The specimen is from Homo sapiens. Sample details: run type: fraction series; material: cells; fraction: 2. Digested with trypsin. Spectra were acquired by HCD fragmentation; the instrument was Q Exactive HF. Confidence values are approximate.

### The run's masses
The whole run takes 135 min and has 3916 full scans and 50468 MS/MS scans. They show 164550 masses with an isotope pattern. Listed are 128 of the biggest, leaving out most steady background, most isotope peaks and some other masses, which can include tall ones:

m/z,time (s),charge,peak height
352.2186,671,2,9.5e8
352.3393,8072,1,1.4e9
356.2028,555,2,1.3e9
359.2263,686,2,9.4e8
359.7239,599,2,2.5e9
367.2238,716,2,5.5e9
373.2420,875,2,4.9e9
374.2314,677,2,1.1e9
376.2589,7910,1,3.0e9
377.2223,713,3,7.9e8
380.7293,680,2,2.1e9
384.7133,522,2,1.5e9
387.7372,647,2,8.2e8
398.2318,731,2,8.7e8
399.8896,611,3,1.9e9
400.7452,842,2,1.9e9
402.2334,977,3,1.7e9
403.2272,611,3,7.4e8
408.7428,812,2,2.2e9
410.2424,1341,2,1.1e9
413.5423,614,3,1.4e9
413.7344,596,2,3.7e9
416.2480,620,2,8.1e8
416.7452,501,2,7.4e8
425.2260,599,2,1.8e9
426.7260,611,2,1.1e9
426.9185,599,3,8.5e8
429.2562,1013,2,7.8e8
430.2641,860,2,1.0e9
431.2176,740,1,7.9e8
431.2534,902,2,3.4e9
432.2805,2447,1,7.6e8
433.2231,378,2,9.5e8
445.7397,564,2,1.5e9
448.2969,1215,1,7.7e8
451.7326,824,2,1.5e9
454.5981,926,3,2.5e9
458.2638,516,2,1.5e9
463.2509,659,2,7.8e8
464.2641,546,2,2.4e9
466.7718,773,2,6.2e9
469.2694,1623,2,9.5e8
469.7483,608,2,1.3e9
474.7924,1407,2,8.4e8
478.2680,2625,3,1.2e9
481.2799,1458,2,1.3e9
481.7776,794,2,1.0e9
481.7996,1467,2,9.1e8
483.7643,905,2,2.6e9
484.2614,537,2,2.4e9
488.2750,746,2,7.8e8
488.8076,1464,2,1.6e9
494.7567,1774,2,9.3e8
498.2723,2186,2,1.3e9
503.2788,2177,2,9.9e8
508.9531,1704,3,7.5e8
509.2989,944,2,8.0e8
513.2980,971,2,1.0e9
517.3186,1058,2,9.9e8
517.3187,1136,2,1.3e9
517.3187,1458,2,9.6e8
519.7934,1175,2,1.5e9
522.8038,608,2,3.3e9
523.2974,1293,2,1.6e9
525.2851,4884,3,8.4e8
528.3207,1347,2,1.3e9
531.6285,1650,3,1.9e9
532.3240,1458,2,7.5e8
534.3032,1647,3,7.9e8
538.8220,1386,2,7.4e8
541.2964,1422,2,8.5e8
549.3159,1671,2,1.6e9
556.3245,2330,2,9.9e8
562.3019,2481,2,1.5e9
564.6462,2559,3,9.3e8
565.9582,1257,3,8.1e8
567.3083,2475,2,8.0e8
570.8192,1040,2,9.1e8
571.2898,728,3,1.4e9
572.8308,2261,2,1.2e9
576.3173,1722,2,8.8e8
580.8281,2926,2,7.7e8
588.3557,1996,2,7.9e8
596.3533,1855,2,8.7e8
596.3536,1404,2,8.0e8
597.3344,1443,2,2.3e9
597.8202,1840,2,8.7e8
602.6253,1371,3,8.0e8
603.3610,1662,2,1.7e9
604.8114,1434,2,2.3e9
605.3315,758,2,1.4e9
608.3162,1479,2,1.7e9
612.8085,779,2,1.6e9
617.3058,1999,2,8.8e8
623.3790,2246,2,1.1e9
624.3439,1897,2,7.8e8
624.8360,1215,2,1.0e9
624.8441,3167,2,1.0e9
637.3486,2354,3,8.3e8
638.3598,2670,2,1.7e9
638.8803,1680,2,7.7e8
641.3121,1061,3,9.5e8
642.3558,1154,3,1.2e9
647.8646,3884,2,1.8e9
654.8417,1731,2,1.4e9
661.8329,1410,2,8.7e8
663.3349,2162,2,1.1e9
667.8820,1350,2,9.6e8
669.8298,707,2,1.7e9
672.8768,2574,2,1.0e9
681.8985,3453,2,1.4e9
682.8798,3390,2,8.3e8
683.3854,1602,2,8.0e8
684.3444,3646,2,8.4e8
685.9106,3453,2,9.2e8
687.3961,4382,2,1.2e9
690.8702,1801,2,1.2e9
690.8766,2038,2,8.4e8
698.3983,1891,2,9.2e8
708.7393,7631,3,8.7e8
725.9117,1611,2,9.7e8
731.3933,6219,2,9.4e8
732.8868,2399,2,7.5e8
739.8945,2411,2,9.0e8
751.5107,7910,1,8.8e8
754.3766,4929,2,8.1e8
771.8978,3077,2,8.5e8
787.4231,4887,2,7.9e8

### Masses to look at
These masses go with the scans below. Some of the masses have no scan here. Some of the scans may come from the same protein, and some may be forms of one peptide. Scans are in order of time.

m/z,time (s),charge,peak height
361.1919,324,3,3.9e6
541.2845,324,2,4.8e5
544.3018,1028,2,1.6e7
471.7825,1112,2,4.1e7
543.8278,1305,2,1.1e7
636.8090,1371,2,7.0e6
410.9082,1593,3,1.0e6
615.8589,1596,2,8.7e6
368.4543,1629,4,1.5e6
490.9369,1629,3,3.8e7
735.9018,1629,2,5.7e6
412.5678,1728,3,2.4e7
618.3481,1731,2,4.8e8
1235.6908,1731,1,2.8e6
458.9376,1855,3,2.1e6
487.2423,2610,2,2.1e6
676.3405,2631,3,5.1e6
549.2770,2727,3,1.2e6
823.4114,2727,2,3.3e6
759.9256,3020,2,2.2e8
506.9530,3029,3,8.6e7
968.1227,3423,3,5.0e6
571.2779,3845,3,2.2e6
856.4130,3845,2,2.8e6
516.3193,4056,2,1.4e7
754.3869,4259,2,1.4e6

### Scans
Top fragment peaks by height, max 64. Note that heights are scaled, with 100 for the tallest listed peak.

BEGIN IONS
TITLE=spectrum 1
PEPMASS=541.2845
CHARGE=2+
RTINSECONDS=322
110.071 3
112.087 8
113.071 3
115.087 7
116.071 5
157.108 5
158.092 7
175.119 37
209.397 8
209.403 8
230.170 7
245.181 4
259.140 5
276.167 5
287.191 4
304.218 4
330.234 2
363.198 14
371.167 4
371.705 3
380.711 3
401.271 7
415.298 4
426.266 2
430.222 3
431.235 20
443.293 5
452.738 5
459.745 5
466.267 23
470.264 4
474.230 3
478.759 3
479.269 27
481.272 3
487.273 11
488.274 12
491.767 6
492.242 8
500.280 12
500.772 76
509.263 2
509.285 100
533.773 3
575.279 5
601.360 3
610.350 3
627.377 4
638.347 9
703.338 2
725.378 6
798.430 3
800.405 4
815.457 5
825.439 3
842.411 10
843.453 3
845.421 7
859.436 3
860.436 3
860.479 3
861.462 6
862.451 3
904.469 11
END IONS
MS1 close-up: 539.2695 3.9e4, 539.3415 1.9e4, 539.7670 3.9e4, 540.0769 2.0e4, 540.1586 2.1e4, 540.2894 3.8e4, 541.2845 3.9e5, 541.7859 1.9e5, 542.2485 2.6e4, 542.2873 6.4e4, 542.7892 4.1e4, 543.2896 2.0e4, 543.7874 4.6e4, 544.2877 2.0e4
First choice: [+229.1629]-GRM[+15.9949]ESTR (99%)
Peaks accounted for: 112.087 is immonium R-NH3; 157.108 is y1-H2O; 158.092 is y1-NH3; 175.119 is y1; 230.170 is whole tag; 259.140 is y2-NH3; 276.167 is y2; 287.191 is b1; 363.198 is y3; 415.298 is a2; 426.266 is b2-NH3; 443.293 is b2; 474.230 is y4-H2O; 492.242 is y4; 509.285 is p-CH4SO²⁺; 575.279 is y5-CH4SO; 843.453 is b6-CH4SO

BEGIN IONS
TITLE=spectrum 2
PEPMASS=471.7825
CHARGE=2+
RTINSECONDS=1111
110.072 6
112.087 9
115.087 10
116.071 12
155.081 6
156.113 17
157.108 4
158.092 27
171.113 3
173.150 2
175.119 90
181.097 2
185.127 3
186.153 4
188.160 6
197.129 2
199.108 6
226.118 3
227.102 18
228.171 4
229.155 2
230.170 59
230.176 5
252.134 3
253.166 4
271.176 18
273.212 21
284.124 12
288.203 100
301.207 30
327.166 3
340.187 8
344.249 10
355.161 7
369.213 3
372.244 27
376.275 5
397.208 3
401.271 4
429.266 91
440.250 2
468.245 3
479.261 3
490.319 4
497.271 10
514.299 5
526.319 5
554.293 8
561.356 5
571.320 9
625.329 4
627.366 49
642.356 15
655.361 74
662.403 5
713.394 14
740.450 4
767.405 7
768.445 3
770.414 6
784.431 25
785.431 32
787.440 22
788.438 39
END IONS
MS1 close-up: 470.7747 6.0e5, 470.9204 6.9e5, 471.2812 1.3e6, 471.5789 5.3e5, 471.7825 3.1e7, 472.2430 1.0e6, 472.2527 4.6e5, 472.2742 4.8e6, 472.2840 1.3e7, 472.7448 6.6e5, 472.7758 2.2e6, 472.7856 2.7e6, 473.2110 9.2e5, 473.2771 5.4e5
First choice: [+229.1629]-AAGPELR (99%)
Peaks accounted for: 112.087 is immonium R-NH3; 155.081 is internal-GP; 157.108 is y1-H2O; 158.092 is y1-NH3; 175.119 is y1; 199.108 is internal-PE-CO; 226.118 is internal-AGP; 227.102 is internal-PE; 230.170 is whole tag; 271.176 is y2-NH3; 273.212 is a1; 284.124 is internal-GPE; 288.203 is y2; 301.207 is b1; 340.187 is internal-PEL; 344.249 is a2; 355.161 is internal-AGPE; 372.244 is b2; 397.208 is internal-GPEL; 401.271 is a3; 429.266 is b3; 497.271 is y4-NH3; 514.299 is y4; 526.319 is b4; 554.293 is y5-NH3; 571.320 is y5; 625.329 is y6-NH3; 627.366 is a5; 642.356 is y6; 655.361 is b5; 740.450 is a6; 768.445 is b6

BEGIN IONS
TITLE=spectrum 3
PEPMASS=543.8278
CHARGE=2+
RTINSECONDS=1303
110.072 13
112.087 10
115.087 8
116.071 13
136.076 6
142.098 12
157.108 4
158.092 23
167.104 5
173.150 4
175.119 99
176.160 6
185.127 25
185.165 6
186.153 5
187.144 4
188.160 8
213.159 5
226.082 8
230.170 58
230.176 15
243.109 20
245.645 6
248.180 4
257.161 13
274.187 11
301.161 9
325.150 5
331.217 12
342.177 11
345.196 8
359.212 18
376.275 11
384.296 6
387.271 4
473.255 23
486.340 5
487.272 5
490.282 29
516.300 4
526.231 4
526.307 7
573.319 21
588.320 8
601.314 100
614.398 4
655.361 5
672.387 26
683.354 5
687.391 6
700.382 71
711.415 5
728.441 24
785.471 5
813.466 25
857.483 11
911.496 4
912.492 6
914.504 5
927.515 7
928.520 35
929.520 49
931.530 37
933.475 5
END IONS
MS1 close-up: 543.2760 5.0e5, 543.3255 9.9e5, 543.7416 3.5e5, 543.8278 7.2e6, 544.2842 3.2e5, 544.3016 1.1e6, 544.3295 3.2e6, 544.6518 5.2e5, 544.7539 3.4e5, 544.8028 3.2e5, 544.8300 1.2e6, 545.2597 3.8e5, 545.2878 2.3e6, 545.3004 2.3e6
First choice: [+229.1629]-ENQVIVR (99%)
Peaks accounted for: 112.087 is immonium R-NH3; 157.108 is y1-H2O; 158.092 is y1-NH3; 175.119 is y1; 185.165 is internal-VI-CO; 213.159 is internal-VI; 230.170 is whole tag; 243.109 is internal-NQ; 257.161 is y2-NH3; 274.187 is y2; 331.217 is a1; 342.177 is internal-NQV; 359.212 is b1; 387.271 is y3; 473.255 is b2; 486.340 is y4; 573.319 is a3; 601.314 is b3; 614.398 is y5; 672.387 is a4; 683.354 is b4-NH3; 700.382 is b4; 711.415 is y6-NH3; 728.441 is y6; 785.471 is a5; 813.466 is b5

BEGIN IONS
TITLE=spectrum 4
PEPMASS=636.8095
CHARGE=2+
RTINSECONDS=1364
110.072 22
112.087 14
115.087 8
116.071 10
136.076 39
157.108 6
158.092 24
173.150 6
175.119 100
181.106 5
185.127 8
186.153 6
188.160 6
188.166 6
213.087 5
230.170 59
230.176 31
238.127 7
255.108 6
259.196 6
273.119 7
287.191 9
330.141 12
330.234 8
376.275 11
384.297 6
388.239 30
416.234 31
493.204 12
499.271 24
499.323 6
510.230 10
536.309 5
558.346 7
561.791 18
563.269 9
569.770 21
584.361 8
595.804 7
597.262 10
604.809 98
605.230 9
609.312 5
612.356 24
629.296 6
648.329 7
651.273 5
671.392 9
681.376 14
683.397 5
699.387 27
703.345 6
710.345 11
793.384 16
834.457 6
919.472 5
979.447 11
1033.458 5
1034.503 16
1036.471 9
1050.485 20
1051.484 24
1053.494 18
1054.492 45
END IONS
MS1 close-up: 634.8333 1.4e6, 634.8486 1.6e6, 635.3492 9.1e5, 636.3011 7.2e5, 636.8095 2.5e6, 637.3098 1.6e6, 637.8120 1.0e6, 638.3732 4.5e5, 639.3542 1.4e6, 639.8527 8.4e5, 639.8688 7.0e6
First choice: [+229.1629]-GEM[+15.9949]LSYGDR (99%)
Peaks accounted for: 112.087 is immonium R-NH3; 136.076 is immonium Y; 157.108 is y1-H2O; 158.092 is y1-NH3; 175.119 is y1; 230.170 is whole tag; 259.196 is a1; 273.119 is y2-NH3; 287.191 is b1; 330.141 is y3-NH3; 388.239 is a2; 416.234 is b2; 493.204 is y4-NH3; 499.271 is b3-CH4SO; 510.230 is y4; 563.269 is b3; 597.262 is y5; 604.809 is p-CH4SO²⁺; 612.356 is b4-CH4SO; 699.387 is b5-CH4SO; 710.345 is y6; 793.384 is y7-CH4SO; 919.472 is b7-CH4SO; 1034.503 is b8-CH4SO

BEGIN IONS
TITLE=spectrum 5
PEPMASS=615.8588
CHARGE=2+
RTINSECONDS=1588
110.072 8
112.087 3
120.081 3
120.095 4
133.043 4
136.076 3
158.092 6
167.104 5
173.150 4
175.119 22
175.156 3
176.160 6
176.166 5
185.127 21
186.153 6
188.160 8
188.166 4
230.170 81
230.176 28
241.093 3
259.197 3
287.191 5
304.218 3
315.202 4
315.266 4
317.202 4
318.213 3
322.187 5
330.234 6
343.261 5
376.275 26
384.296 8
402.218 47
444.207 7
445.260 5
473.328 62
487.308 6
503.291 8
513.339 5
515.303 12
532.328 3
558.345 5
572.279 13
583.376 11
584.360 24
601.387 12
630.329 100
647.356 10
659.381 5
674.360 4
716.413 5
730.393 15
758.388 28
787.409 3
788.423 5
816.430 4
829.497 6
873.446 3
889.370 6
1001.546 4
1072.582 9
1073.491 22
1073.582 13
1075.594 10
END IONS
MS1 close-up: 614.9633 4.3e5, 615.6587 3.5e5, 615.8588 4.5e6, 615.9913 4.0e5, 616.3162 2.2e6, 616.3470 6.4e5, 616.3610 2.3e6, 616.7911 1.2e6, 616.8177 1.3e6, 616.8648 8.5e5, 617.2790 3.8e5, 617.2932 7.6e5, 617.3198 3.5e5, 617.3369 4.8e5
First choice: [+229.1629]-GDLDQPK[+229.1629] (99%)
Peaks accounted for: 230.170 is whole tag; 259.197 is a1; 287.191 is b1; 376.275 is y1; 402.218 is b2; 473.328 is y2; 487.308 is a3; 515.303 is b3; 583.376 is y3-H2O; 584.360 is y3-NH3; 601.387 is y3; 630.329 is b4; 716.413 is y4; 730.393 is a5; 758.388 is b5; 829.497 is y5

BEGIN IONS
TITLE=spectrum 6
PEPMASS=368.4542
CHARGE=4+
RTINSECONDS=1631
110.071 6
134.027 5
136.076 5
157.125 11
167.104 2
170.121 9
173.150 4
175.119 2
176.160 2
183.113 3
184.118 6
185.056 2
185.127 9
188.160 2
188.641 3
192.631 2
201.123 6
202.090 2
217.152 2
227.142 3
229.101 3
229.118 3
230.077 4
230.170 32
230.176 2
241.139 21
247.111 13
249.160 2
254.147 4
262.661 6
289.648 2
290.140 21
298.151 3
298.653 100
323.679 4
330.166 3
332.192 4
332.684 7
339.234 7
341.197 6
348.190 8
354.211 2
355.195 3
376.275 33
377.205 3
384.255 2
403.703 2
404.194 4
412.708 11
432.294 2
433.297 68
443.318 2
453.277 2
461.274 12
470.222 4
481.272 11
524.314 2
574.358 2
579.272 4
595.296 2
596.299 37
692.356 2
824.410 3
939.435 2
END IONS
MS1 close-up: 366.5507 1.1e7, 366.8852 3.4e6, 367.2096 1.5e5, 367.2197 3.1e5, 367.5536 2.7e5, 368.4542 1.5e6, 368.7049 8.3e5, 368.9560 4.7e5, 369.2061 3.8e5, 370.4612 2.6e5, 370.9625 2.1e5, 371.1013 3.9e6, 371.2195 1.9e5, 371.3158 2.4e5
First choice: [+229.1629]-HNDLDDVGK[+229.1629] (99%)
Peaks accounted for: 110.071 is immonium H; 184.118 is b1²⁺; 188.641 is y1²⁺; 201.123 is internal-DL-CO; 217.152 is y2²⁺; 229.118 is internal-DL; 230.077 is internal-ND; 230.170 is whole tag; 241.139 is b2²⁺; 289.648 is b3-H2O²⁺; 290.140 is b3-NH3²⁺; 298.653 is b3²⁺; 339.234 is a1; 355.195 is b4²⁺; 376.275 is y1; 403.703 is b5-H2O²⁺; 404.194 is b5-NH3²⁺; 412.708 is b5²⁺; 433.297 is y2; 453.277 is a2; 470.222 is b6²⁺; 481.272 is b2; 579.272 is b3-NH3; 596.299 is b3; 692.356 is b4-NH3; 824.410 is b5; 939.435 is b6

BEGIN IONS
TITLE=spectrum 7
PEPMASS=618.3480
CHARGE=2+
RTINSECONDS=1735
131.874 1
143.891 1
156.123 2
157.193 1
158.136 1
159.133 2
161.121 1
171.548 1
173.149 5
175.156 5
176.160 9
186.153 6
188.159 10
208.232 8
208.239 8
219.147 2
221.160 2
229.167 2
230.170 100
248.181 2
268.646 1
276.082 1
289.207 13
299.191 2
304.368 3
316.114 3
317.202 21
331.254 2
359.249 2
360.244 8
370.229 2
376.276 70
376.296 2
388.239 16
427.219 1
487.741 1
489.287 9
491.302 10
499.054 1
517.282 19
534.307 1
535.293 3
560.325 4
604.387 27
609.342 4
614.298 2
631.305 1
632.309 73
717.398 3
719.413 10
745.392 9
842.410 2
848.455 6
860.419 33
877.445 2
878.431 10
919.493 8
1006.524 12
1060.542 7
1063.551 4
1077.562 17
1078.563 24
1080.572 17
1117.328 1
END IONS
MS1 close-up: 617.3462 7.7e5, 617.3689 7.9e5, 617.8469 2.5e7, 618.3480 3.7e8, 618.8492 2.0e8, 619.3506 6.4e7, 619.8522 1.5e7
First choice: [+229.1629]-SAEDLDK[+229.1629] (99%)
Peaks accounted for: 230.170 is whole tag; 289.207 is a1; 316.114 is internal-AED; 317.202 is b1; 359.249 is y1-NH3; 360.244 is a2; 370.229 is b2-H2O; 376.276 is y1; 388.239 is b2; 489.287 is a3; 491.302 is y2; 517.282 is b3; 604.387 is y3; 609.342 is p-H2O²⁺; 614.298 is b4-H2O; 632.309 is b4; 717.398 is a5; 719.413 is y4; 745.392 is b5; 842.410 is b6-H2O; 848.455 is y5; 860.419 is b6; 919.493 is y6

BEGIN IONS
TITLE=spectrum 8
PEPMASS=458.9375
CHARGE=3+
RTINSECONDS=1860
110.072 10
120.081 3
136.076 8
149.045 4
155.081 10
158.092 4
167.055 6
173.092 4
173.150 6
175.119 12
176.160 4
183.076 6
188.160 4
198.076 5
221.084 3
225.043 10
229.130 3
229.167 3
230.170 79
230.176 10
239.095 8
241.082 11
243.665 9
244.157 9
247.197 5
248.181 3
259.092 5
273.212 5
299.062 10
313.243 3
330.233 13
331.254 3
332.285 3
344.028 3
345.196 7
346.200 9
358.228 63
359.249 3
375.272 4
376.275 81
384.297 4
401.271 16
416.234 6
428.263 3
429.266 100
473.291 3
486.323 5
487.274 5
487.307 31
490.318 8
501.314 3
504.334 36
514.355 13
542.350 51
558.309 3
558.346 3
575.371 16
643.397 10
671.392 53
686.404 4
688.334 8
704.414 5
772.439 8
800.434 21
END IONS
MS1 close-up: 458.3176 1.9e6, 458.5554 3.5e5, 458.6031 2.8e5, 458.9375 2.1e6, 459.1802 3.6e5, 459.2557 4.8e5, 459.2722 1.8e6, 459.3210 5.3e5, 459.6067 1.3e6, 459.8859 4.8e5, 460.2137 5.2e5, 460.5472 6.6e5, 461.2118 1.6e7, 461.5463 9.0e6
First choice: [+229.1629]-QALEEAQK[+229.1629] (99%)
Peaks accounted for: 230.170 is whole tag; 241.082 is internal-EE-H2O; 244.157 is y2-NH3²⁺; 259.092 is internal-EE; 330.233 is a1; 358.228 is b1; 359.249 is y1-NH3; 376.275 is y1; 401.271 is a2; 429.266 is b2; 486.323 is y2-H2O; 487.307 is y2-NH3; 504.334 is y2; 514.355 is a3; 542.350 is b3; 558.346 is y3-NH3; 575.371 is y3; 643.397 is a4; 671.392 is b4; 686.404 is y4-H2O; 704.414 is y4; 772.439 is a5; 800.434 is b5

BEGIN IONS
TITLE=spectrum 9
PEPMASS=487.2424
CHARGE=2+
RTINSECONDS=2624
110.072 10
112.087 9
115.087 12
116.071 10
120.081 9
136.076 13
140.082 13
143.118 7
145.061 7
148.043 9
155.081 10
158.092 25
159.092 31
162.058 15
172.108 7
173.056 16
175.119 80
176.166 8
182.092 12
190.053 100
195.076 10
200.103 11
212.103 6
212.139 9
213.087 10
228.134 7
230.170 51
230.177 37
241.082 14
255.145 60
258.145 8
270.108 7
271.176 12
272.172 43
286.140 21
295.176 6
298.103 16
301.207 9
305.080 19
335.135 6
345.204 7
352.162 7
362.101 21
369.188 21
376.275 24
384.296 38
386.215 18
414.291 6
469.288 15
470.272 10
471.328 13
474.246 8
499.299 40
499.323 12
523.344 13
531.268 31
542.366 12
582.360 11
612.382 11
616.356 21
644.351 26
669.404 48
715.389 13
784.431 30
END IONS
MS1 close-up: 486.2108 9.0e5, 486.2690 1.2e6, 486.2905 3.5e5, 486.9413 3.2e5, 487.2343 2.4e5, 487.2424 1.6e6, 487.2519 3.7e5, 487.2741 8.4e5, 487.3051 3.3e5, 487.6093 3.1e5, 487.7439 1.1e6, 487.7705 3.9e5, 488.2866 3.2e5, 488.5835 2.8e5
First choice: [+42.0106]-M[+15.9949]DGLLNPR (99%)
Peaks accounted for: 112.087 is immonium R-NH3; 145.061 is internal-DG-CO; 158.092 is y1-NH3; 162.058 is a1; 173.056 is internal-DG; 175.119 is y1; 190.053 is b1; 212.103 is internal-NP; 228.134 is internal-LN; 241.082 is b2-CH4SO; 255.145 is y2-NH3; 272.172 is y2; 286.140 is internal-DGL; 298.103 is b3-CH4SO; 305.080 is b2; 362.101 is b3; 369.188 is y3-NH3; 386.215 is y3; 499.299 is y4; 612.382 is y5; 669.404 is y6; 784.431 is y7

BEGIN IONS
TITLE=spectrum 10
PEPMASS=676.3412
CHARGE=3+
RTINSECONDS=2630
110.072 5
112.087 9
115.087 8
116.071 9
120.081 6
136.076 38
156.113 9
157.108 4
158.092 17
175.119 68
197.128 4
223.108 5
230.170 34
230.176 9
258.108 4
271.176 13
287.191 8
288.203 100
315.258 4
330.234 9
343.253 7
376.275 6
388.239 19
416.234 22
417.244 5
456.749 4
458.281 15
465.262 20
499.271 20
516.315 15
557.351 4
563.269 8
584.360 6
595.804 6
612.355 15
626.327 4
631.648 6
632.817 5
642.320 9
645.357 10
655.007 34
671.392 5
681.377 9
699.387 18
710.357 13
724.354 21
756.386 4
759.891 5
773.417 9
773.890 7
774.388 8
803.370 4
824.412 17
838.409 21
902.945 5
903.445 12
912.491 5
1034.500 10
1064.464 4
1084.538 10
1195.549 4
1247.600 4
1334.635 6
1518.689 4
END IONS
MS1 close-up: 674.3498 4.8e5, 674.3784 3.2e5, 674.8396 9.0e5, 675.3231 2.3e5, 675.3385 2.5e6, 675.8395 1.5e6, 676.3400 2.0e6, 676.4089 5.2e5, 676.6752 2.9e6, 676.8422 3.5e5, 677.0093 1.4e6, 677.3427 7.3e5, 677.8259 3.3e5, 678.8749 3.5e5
Against scan 4, the neutral mass is about 754.40 Da heavier. The peaks in common include that scan's b1, b2, b3 and y1.
First choice: [+229.1629]-GEM[+15.9949]LSYGDRQEVEIR (99%)
Peaks accounted for: 112.087 is immonium R-NH3; 136.076 is immonium Y; 157.108 is y1-H2O; 158.092 is y1-NH3; 175.119 is y1; 230.170 is whole tag; 258.108 is internal-QE; 271.176 is y2-NH3; 287.191 is b1; 288.203 is y2; 388.239 is a2; 416.234 is b2; 417.244 is y3; 456.749 is y7-NH3²⁺; 465.262 is y7²⁺; 499.271 is b3-CH4SO; 516.315 is y4; 563.269 is b3; 612.355 is b4-CH4SO; 632.817 is y10²⁺; 645.357 is y5; 655.007 is p-CH4SO³⁺; 699.387 is b5-CH4SO; 756.386 is y6-NH3; 773.417 is y6; 912.491 is y7-NH3; 1034.500 is b8-CH4SO; 1084.538 is y9-NH3; 1247.600 is y10-NH3; 1334.635 is y11-NH3

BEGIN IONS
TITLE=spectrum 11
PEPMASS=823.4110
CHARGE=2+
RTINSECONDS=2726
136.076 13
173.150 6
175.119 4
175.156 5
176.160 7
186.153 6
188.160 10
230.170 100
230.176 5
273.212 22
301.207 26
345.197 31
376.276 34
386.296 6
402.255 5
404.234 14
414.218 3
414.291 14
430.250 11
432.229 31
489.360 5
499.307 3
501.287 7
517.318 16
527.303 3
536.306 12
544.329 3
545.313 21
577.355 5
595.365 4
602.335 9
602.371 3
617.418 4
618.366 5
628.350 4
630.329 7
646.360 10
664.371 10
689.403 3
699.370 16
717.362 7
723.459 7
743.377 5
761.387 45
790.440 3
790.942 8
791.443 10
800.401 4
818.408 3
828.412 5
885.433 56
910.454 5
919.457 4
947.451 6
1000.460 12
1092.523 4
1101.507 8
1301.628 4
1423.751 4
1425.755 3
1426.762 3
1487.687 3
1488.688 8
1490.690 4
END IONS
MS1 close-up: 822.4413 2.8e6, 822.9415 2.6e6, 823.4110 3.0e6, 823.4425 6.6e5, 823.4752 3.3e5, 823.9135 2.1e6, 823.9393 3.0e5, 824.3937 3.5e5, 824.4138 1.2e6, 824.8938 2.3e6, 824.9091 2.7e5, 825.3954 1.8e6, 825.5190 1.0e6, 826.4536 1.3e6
First choice: [+229.1629]-DSLTN[+0.9840]GEYC[+57.0215]K[+229.1629] (99%)
Peaks accounted for: 136.076 is immonium Y; 230.170 is whole tag; 345.197 is b1; 376.276 is y1; 404.234 is a2; 414.218 is b2-H2O; 432.229 is b2; 517.318 is a3; 527.303 is b3-H2O; 536.306 is y2; 545.313 is b3; 618.366 is a4; 628.350 is b4-H2O; 646.360 is b4; 699.370 is y3; 743.377 is b5-H2O; 761.387 is b5; 800.401 is b6-H2O; 818.408 is b6; 828.412 is y4; 885.433 is y5; 919.457 is a7; 947.451 is b7; 1000.460 is y6; 1101.507 is y7; 1301.628 is y9

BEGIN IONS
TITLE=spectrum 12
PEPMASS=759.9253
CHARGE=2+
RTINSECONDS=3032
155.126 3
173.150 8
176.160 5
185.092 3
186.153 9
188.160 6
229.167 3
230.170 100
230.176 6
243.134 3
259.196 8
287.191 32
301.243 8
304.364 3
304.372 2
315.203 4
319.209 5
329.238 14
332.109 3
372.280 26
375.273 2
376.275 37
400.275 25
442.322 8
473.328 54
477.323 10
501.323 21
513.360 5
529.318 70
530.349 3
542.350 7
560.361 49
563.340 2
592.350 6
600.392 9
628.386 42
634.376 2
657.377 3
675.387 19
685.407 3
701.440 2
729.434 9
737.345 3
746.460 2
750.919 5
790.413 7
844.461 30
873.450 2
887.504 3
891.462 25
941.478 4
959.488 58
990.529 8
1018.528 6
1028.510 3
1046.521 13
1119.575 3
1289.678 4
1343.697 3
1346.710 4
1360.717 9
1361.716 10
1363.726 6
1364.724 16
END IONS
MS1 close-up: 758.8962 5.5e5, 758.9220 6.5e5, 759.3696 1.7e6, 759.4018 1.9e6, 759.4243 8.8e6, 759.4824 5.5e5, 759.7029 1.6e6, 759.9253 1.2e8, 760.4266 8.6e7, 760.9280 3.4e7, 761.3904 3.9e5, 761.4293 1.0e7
First choice: [+229.1629]-GLEVTDDSPK[+229.1629] (99%)
Peaks accounted for: 185.092 is internal-SP; 230.170 is whole tag; 243.134 is internal-LE; 259.196 is a1; 287.191 is b1; 332.109 is internal-TDD; 372.280 is a2; 376.275 is y1; 400.275 is b2; 473.328 is y2; 501.323 is a3; 529.318 is b3; 542.350 is y3-H2O; 560.361 is y3; 600.392 is a4; 628.386 is b4; 657.377 is y4-H2O; 675.387 is y4; 701.440 is a5; 729.434 is b5; 750.919 is p-H2O²⁺; 790.413 is y5; 844.461 is b6; 873.450 is y6-H2O; 891.462 is y6; 941.478 is b7-H2O; 959.488 is b7; 990.529 is y7; 1018.528 is a8; 1028.510 is b8-H2O; 1046.521 is b8; 1119.575 is y8

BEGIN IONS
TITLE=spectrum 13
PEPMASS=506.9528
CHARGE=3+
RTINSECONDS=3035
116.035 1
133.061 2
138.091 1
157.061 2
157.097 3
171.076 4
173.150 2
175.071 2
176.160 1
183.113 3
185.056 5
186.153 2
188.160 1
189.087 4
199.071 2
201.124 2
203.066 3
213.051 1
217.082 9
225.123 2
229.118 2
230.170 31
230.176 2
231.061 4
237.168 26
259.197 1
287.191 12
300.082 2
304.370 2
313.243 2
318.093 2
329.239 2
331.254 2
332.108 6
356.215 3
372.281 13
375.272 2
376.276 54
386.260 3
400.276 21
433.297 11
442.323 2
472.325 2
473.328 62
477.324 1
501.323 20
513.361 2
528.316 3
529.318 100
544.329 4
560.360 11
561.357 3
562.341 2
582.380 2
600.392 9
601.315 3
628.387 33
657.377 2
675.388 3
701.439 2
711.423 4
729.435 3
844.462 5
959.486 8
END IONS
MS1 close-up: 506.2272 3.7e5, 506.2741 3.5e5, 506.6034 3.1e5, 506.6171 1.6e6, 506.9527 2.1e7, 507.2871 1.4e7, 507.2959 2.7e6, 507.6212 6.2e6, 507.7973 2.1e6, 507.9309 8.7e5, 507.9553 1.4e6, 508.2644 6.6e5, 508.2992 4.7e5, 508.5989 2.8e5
Same neutral mass as scan 12, in a different charge state and at about the same time. Shared peaks include scan 12's b4, b5, b6, b7, y1, y2, y3 and y4.
First choice: [+229.1629]-GLEVTDDSPK[+229.1629] (99%)
Peaks accounted for: 175.071 is internal-DS-CO; 183.113 is internal-VT-H2O; 185.056 is internal-DS-H2O; 189.087 is internal-TD-CO; 199.071 is internal-TD-H2O; 201.124 is internal-VT; 203.066 is internal-DS; 217.082 is internal-TD; 229.118 is internal-EV; 230.170 is whole tag; 231.061 is internal-DD; 237.168 is y2²⁺; 259.197 is a1; 287.191 is b1; 300.082 is internal-DDS-H2O; 318.093 is internal-DDS; 332.108 is internal-TDD; 372.281 is a2; 376.276 is y1; 400.276 is b2; 473.328 is y2; 501.323 is a3; 529.318 is b3; 560.360 is y3; 600.392 is a4; 628.387 is b4; 657.377 is y4-H2O; 675.388 is y4; 701.439 is a5; 711.423 is b5-H2O; 729.435 is b5; 844.462 is b6; 959.486 is b7

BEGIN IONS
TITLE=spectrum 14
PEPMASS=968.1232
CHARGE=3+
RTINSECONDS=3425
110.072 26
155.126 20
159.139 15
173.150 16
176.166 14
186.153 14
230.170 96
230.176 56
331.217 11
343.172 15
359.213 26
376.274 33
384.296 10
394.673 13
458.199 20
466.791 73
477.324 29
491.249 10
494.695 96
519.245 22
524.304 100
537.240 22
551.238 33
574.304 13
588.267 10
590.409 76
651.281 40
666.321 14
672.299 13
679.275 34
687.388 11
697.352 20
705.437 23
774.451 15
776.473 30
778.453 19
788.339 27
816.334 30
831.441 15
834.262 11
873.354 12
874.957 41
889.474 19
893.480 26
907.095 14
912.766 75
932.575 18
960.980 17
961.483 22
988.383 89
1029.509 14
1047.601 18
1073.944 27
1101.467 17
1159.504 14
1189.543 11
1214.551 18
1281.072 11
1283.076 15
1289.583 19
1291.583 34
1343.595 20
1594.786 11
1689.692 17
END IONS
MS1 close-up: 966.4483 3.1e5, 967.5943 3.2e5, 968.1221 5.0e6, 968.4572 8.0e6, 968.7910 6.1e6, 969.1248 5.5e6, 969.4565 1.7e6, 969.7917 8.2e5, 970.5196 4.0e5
First choice: [+229.1629]-SQELSGPASNGGISQTNTYDAQYER (60%)
Peaks accounted for: 230.170 is whole tag; 574.304 is b3; 666.321 is y5; 687.388 is b4; 831.441 is b6; 1159.504 is y9

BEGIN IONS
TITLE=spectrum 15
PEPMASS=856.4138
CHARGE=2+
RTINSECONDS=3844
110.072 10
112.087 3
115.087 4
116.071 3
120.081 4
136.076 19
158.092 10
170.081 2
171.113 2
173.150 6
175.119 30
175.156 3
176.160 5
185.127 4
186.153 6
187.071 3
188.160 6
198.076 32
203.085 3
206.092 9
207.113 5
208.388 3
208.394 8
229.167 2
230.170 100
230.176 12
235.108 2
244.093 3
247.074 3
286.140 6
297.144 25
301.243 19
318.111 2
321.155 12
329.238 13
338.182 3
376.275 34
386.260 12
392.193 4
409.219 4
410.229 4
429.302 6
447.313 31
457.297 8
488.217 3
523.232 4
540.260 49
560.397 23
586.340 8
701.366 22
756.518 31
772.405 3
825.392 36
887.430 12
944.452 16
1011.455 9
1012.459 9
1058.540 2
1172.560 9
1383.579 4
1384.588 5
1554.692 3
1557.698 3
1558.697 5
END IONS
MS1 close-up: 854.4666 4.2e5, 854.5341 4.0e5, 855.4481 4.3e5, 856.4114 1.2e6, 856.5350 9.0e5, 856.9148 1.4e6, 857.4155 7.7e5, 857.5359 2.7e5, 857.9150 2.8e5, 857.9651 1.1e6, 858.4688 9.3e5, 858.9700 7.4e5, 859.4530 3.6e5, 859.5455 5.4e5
First choice: [+229.1629]-VGAEDADGIDMAYR (99%)
Peaks accounted for: 112.087 is immonium R-NH3; 136.076 is immonium Y; 158.092 is y1-NH3; 171.113 is internal-GI; 175.119 is y1; 187.071 is internal-DA; 203.085 is internal-MA; 207.113 is internal-AY-CO; 230.170 is whole tag; 235.108 is internal-AY; 244.093 is internal-ADG; 247.074 is internal-DM; 286.140 is internal-DGI; 301.243 is a1; 318.111 is internal-DMA; 321.155 is y2-NH3; 329.238 is b1; 338.182 is y2; 386.260 is b2; 392.193 is y3-NH3; 409.219 is y3; 429.302 is a3; 457.297 is b3; 523.232 is y4-NH3; 540.260 is y4; 586.340 is b4; 701.366 is b5; 772.405 is b6; 825.392 is y7; 887.430 is b7; 944.452 is b8; 1011.455 is y9; 1012.459 is y9 iso1; 1172.560 is b10; 1383.579 is y13; 1384.588 is y13 iso1

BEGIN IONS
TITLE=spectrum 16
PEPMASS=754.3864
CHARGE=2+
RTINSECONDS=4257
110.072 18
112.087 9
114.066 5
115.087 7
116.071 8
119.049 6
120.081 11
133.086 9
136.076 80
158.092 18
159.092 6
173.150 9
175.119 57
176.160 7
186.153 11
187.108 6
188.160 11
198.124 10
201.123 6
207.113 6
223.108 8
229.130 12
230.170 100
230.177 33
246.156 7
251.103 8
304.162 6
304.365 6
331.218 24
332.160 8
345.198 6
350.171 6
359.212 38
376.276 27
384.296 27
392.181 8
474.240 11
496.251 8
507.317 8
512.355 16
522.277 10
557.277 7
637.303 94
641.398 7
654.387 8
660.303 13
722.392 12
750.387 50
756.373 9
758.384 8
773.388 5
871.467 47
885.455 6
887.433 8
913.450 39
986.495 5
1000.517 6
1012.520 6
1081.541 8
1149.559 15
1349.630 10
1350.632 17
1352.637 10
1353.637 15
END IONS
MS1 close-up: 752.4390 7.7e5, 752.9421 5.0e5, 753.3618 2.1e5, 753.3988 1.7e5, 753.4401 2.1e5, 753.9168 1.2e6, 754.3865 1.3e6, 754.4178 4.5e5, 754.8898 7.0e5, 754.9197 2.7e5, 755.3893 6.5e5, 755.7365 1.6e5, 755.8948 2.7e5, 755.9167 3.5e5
First choice: [+229.1629]-EYDIYVSYAR (99%)
Peaks accounted for: 112.087 is immonium R-NH3; 136.076 is immonium Y; 158.092 is y1-NH3; 175.119 is y1; 187.108 is internal-VS; 223.108 is internal-SY-CO; 229.130 is y2-NH3; 230.170 is whole tag; 246.156 is y2; 251.103 is internal-SY; 331.218 is a1; 332.160 is internal-YVS-H2O; 350.171 is internal-YVS; 359.212 is b1; 392.181 is internal-YDI; 496.251 is y4; 522.277 is b2; 637.303 is b3; 722.392 is a4; 750.387 is b4; 758.384 is y6; 871.467 is y7; 885.455 is a5; 913.450 is b5; 986.495 is y8; 1012.520 is b6; 1081.541 is b7-H2O; 1149.559 is y9
Likely interfering peptide: [+229.1629]-EDGELNLMK[+229.1629] (2+, m/z 753.92): 376.276 is y1; 474.240 is b2; 507.317 is y2; 660.303 is b4; 773.388 is b5; 887.433 is b6; 1000.517 is b7

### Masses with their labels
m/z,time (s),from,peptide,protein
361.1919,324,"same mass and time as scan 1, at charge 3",[+229.1629]-GRM[+15.9949]ESTR,GSTA1
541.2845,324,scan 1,[+229.1629]-GRM[+15.9949]ESTR,GSTA1
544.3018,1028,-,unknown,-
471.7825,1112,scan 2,[+229.1629]-AAGPELR,QNG1
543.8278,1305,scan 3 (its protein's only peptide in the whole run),[+229.1629]-ENQVIVR,ESRP1 (rests on one peptide)
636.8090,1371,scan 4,[+229.1629]-GEM[+15.9949]LSYGDR,QNG1
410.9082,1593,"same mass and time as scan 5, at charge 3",[+229.1629]-GDLDQPK[+229.1629],VPS53
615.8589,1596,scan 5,[+229.1629]-GDLDQPK[+229.1629],VPS53
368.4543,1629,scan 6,[+229.1629]-HNDLDDVGK[+229.1629],AARS1
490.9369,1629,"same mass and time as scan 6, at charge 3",[+229.1629]-HNDLDDVGK[+229.1629],AARS1
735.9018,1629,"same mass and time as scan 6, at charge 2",[+229.1629]-HNDLDDVGK[+229.1629],AARS1
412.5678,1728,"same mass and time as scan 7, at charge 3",[+229.1629]-SAEDLDK[+229.1629],GSTA1 (or a close relative)
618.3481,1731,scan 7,[+229.1629]-SAEDLDK[+229.1629],GSTA1 (or a close relative)
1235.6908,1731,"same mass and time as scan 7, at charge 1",[+229.1629]-SAEDLDK[+229.1629],GSTA1 (or a close relative)
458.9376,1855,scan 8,[+229.1629]-QALEEAQK[+229.1629],VPS53
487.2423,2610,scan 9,[+42.0106]-M[+15.9949]DGLLNPR,QNG1
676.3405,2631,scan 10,[+229.1629]-GEM[+15.9949]LSYGDRQEVEIR,QNG1
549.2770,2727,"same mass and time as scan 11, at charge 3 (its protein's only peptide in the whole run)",[+229.1629]-DSLTN[+0.9840]GEYC[+57.0215]K[+229.1629],SLC26A2 (rests on one peptide)
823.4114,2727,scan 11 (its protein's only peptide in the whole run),[+229.1629]-DSLTN[+0.9840]GEYC[+57.0215]K[+229.1629],SLC26A2 (rests on one peptide)
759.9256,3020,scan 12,[+229.1629]-GLEVTDDSPK[+229.1629],AARS1
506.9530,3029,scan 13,[+229.1629]-GLEVTDDSPK[+229.1629],AARS1
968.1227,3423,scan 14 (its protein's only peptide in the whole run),[+229.1629]-SQELSGPASNGGISQTNTYDAQYER (uncertain),"ANKRD13A, if the peptide is right (rests on one peptide)"
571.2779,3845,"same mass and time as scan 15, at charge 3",[+229.1629]-VGAEDADGIDMAYR,AARS1
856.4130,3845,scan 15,[+229.1629]-VGAEDADGIDMAYR,AARS1
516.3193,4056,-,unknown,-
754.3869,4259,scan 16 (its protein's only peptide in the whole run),[+229.1629]-EYDIYVSYAR,IL1RAP (rests on one peptide)

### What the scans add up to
- Scans 1 and 7: 2 peptides of Glutathione S-transferase A1 (GSTA1, P08263). These scans cover residues 14-20 and 37-43 of its 222 residues. 1 of the peptides could also come from a close relative.
- Scans 2, 4, 9 and 10: 4 peptides of Queuosine 5'-phosphate N-glycosylase/hydrolase (QNG1, Q5T6V5). These scans cover residues 1-8, 39-45 and 265-279 of its 341 residues.
- Scans 5 and 8: 2 peptides of Vacuolar protein sorting-associated protein 53 homolog (VPS53, Q5VIR6). These scans cover residues 95-102 and 402-408 of its 832 residues.
- Scans 6, 12, 13 and 15: 3 peptides of Alanine--tRNA ligase, cytoplasmic (AARS1, P49588). These scans cover residues 82-90, 283-296 and 477-486 of its 968 residues.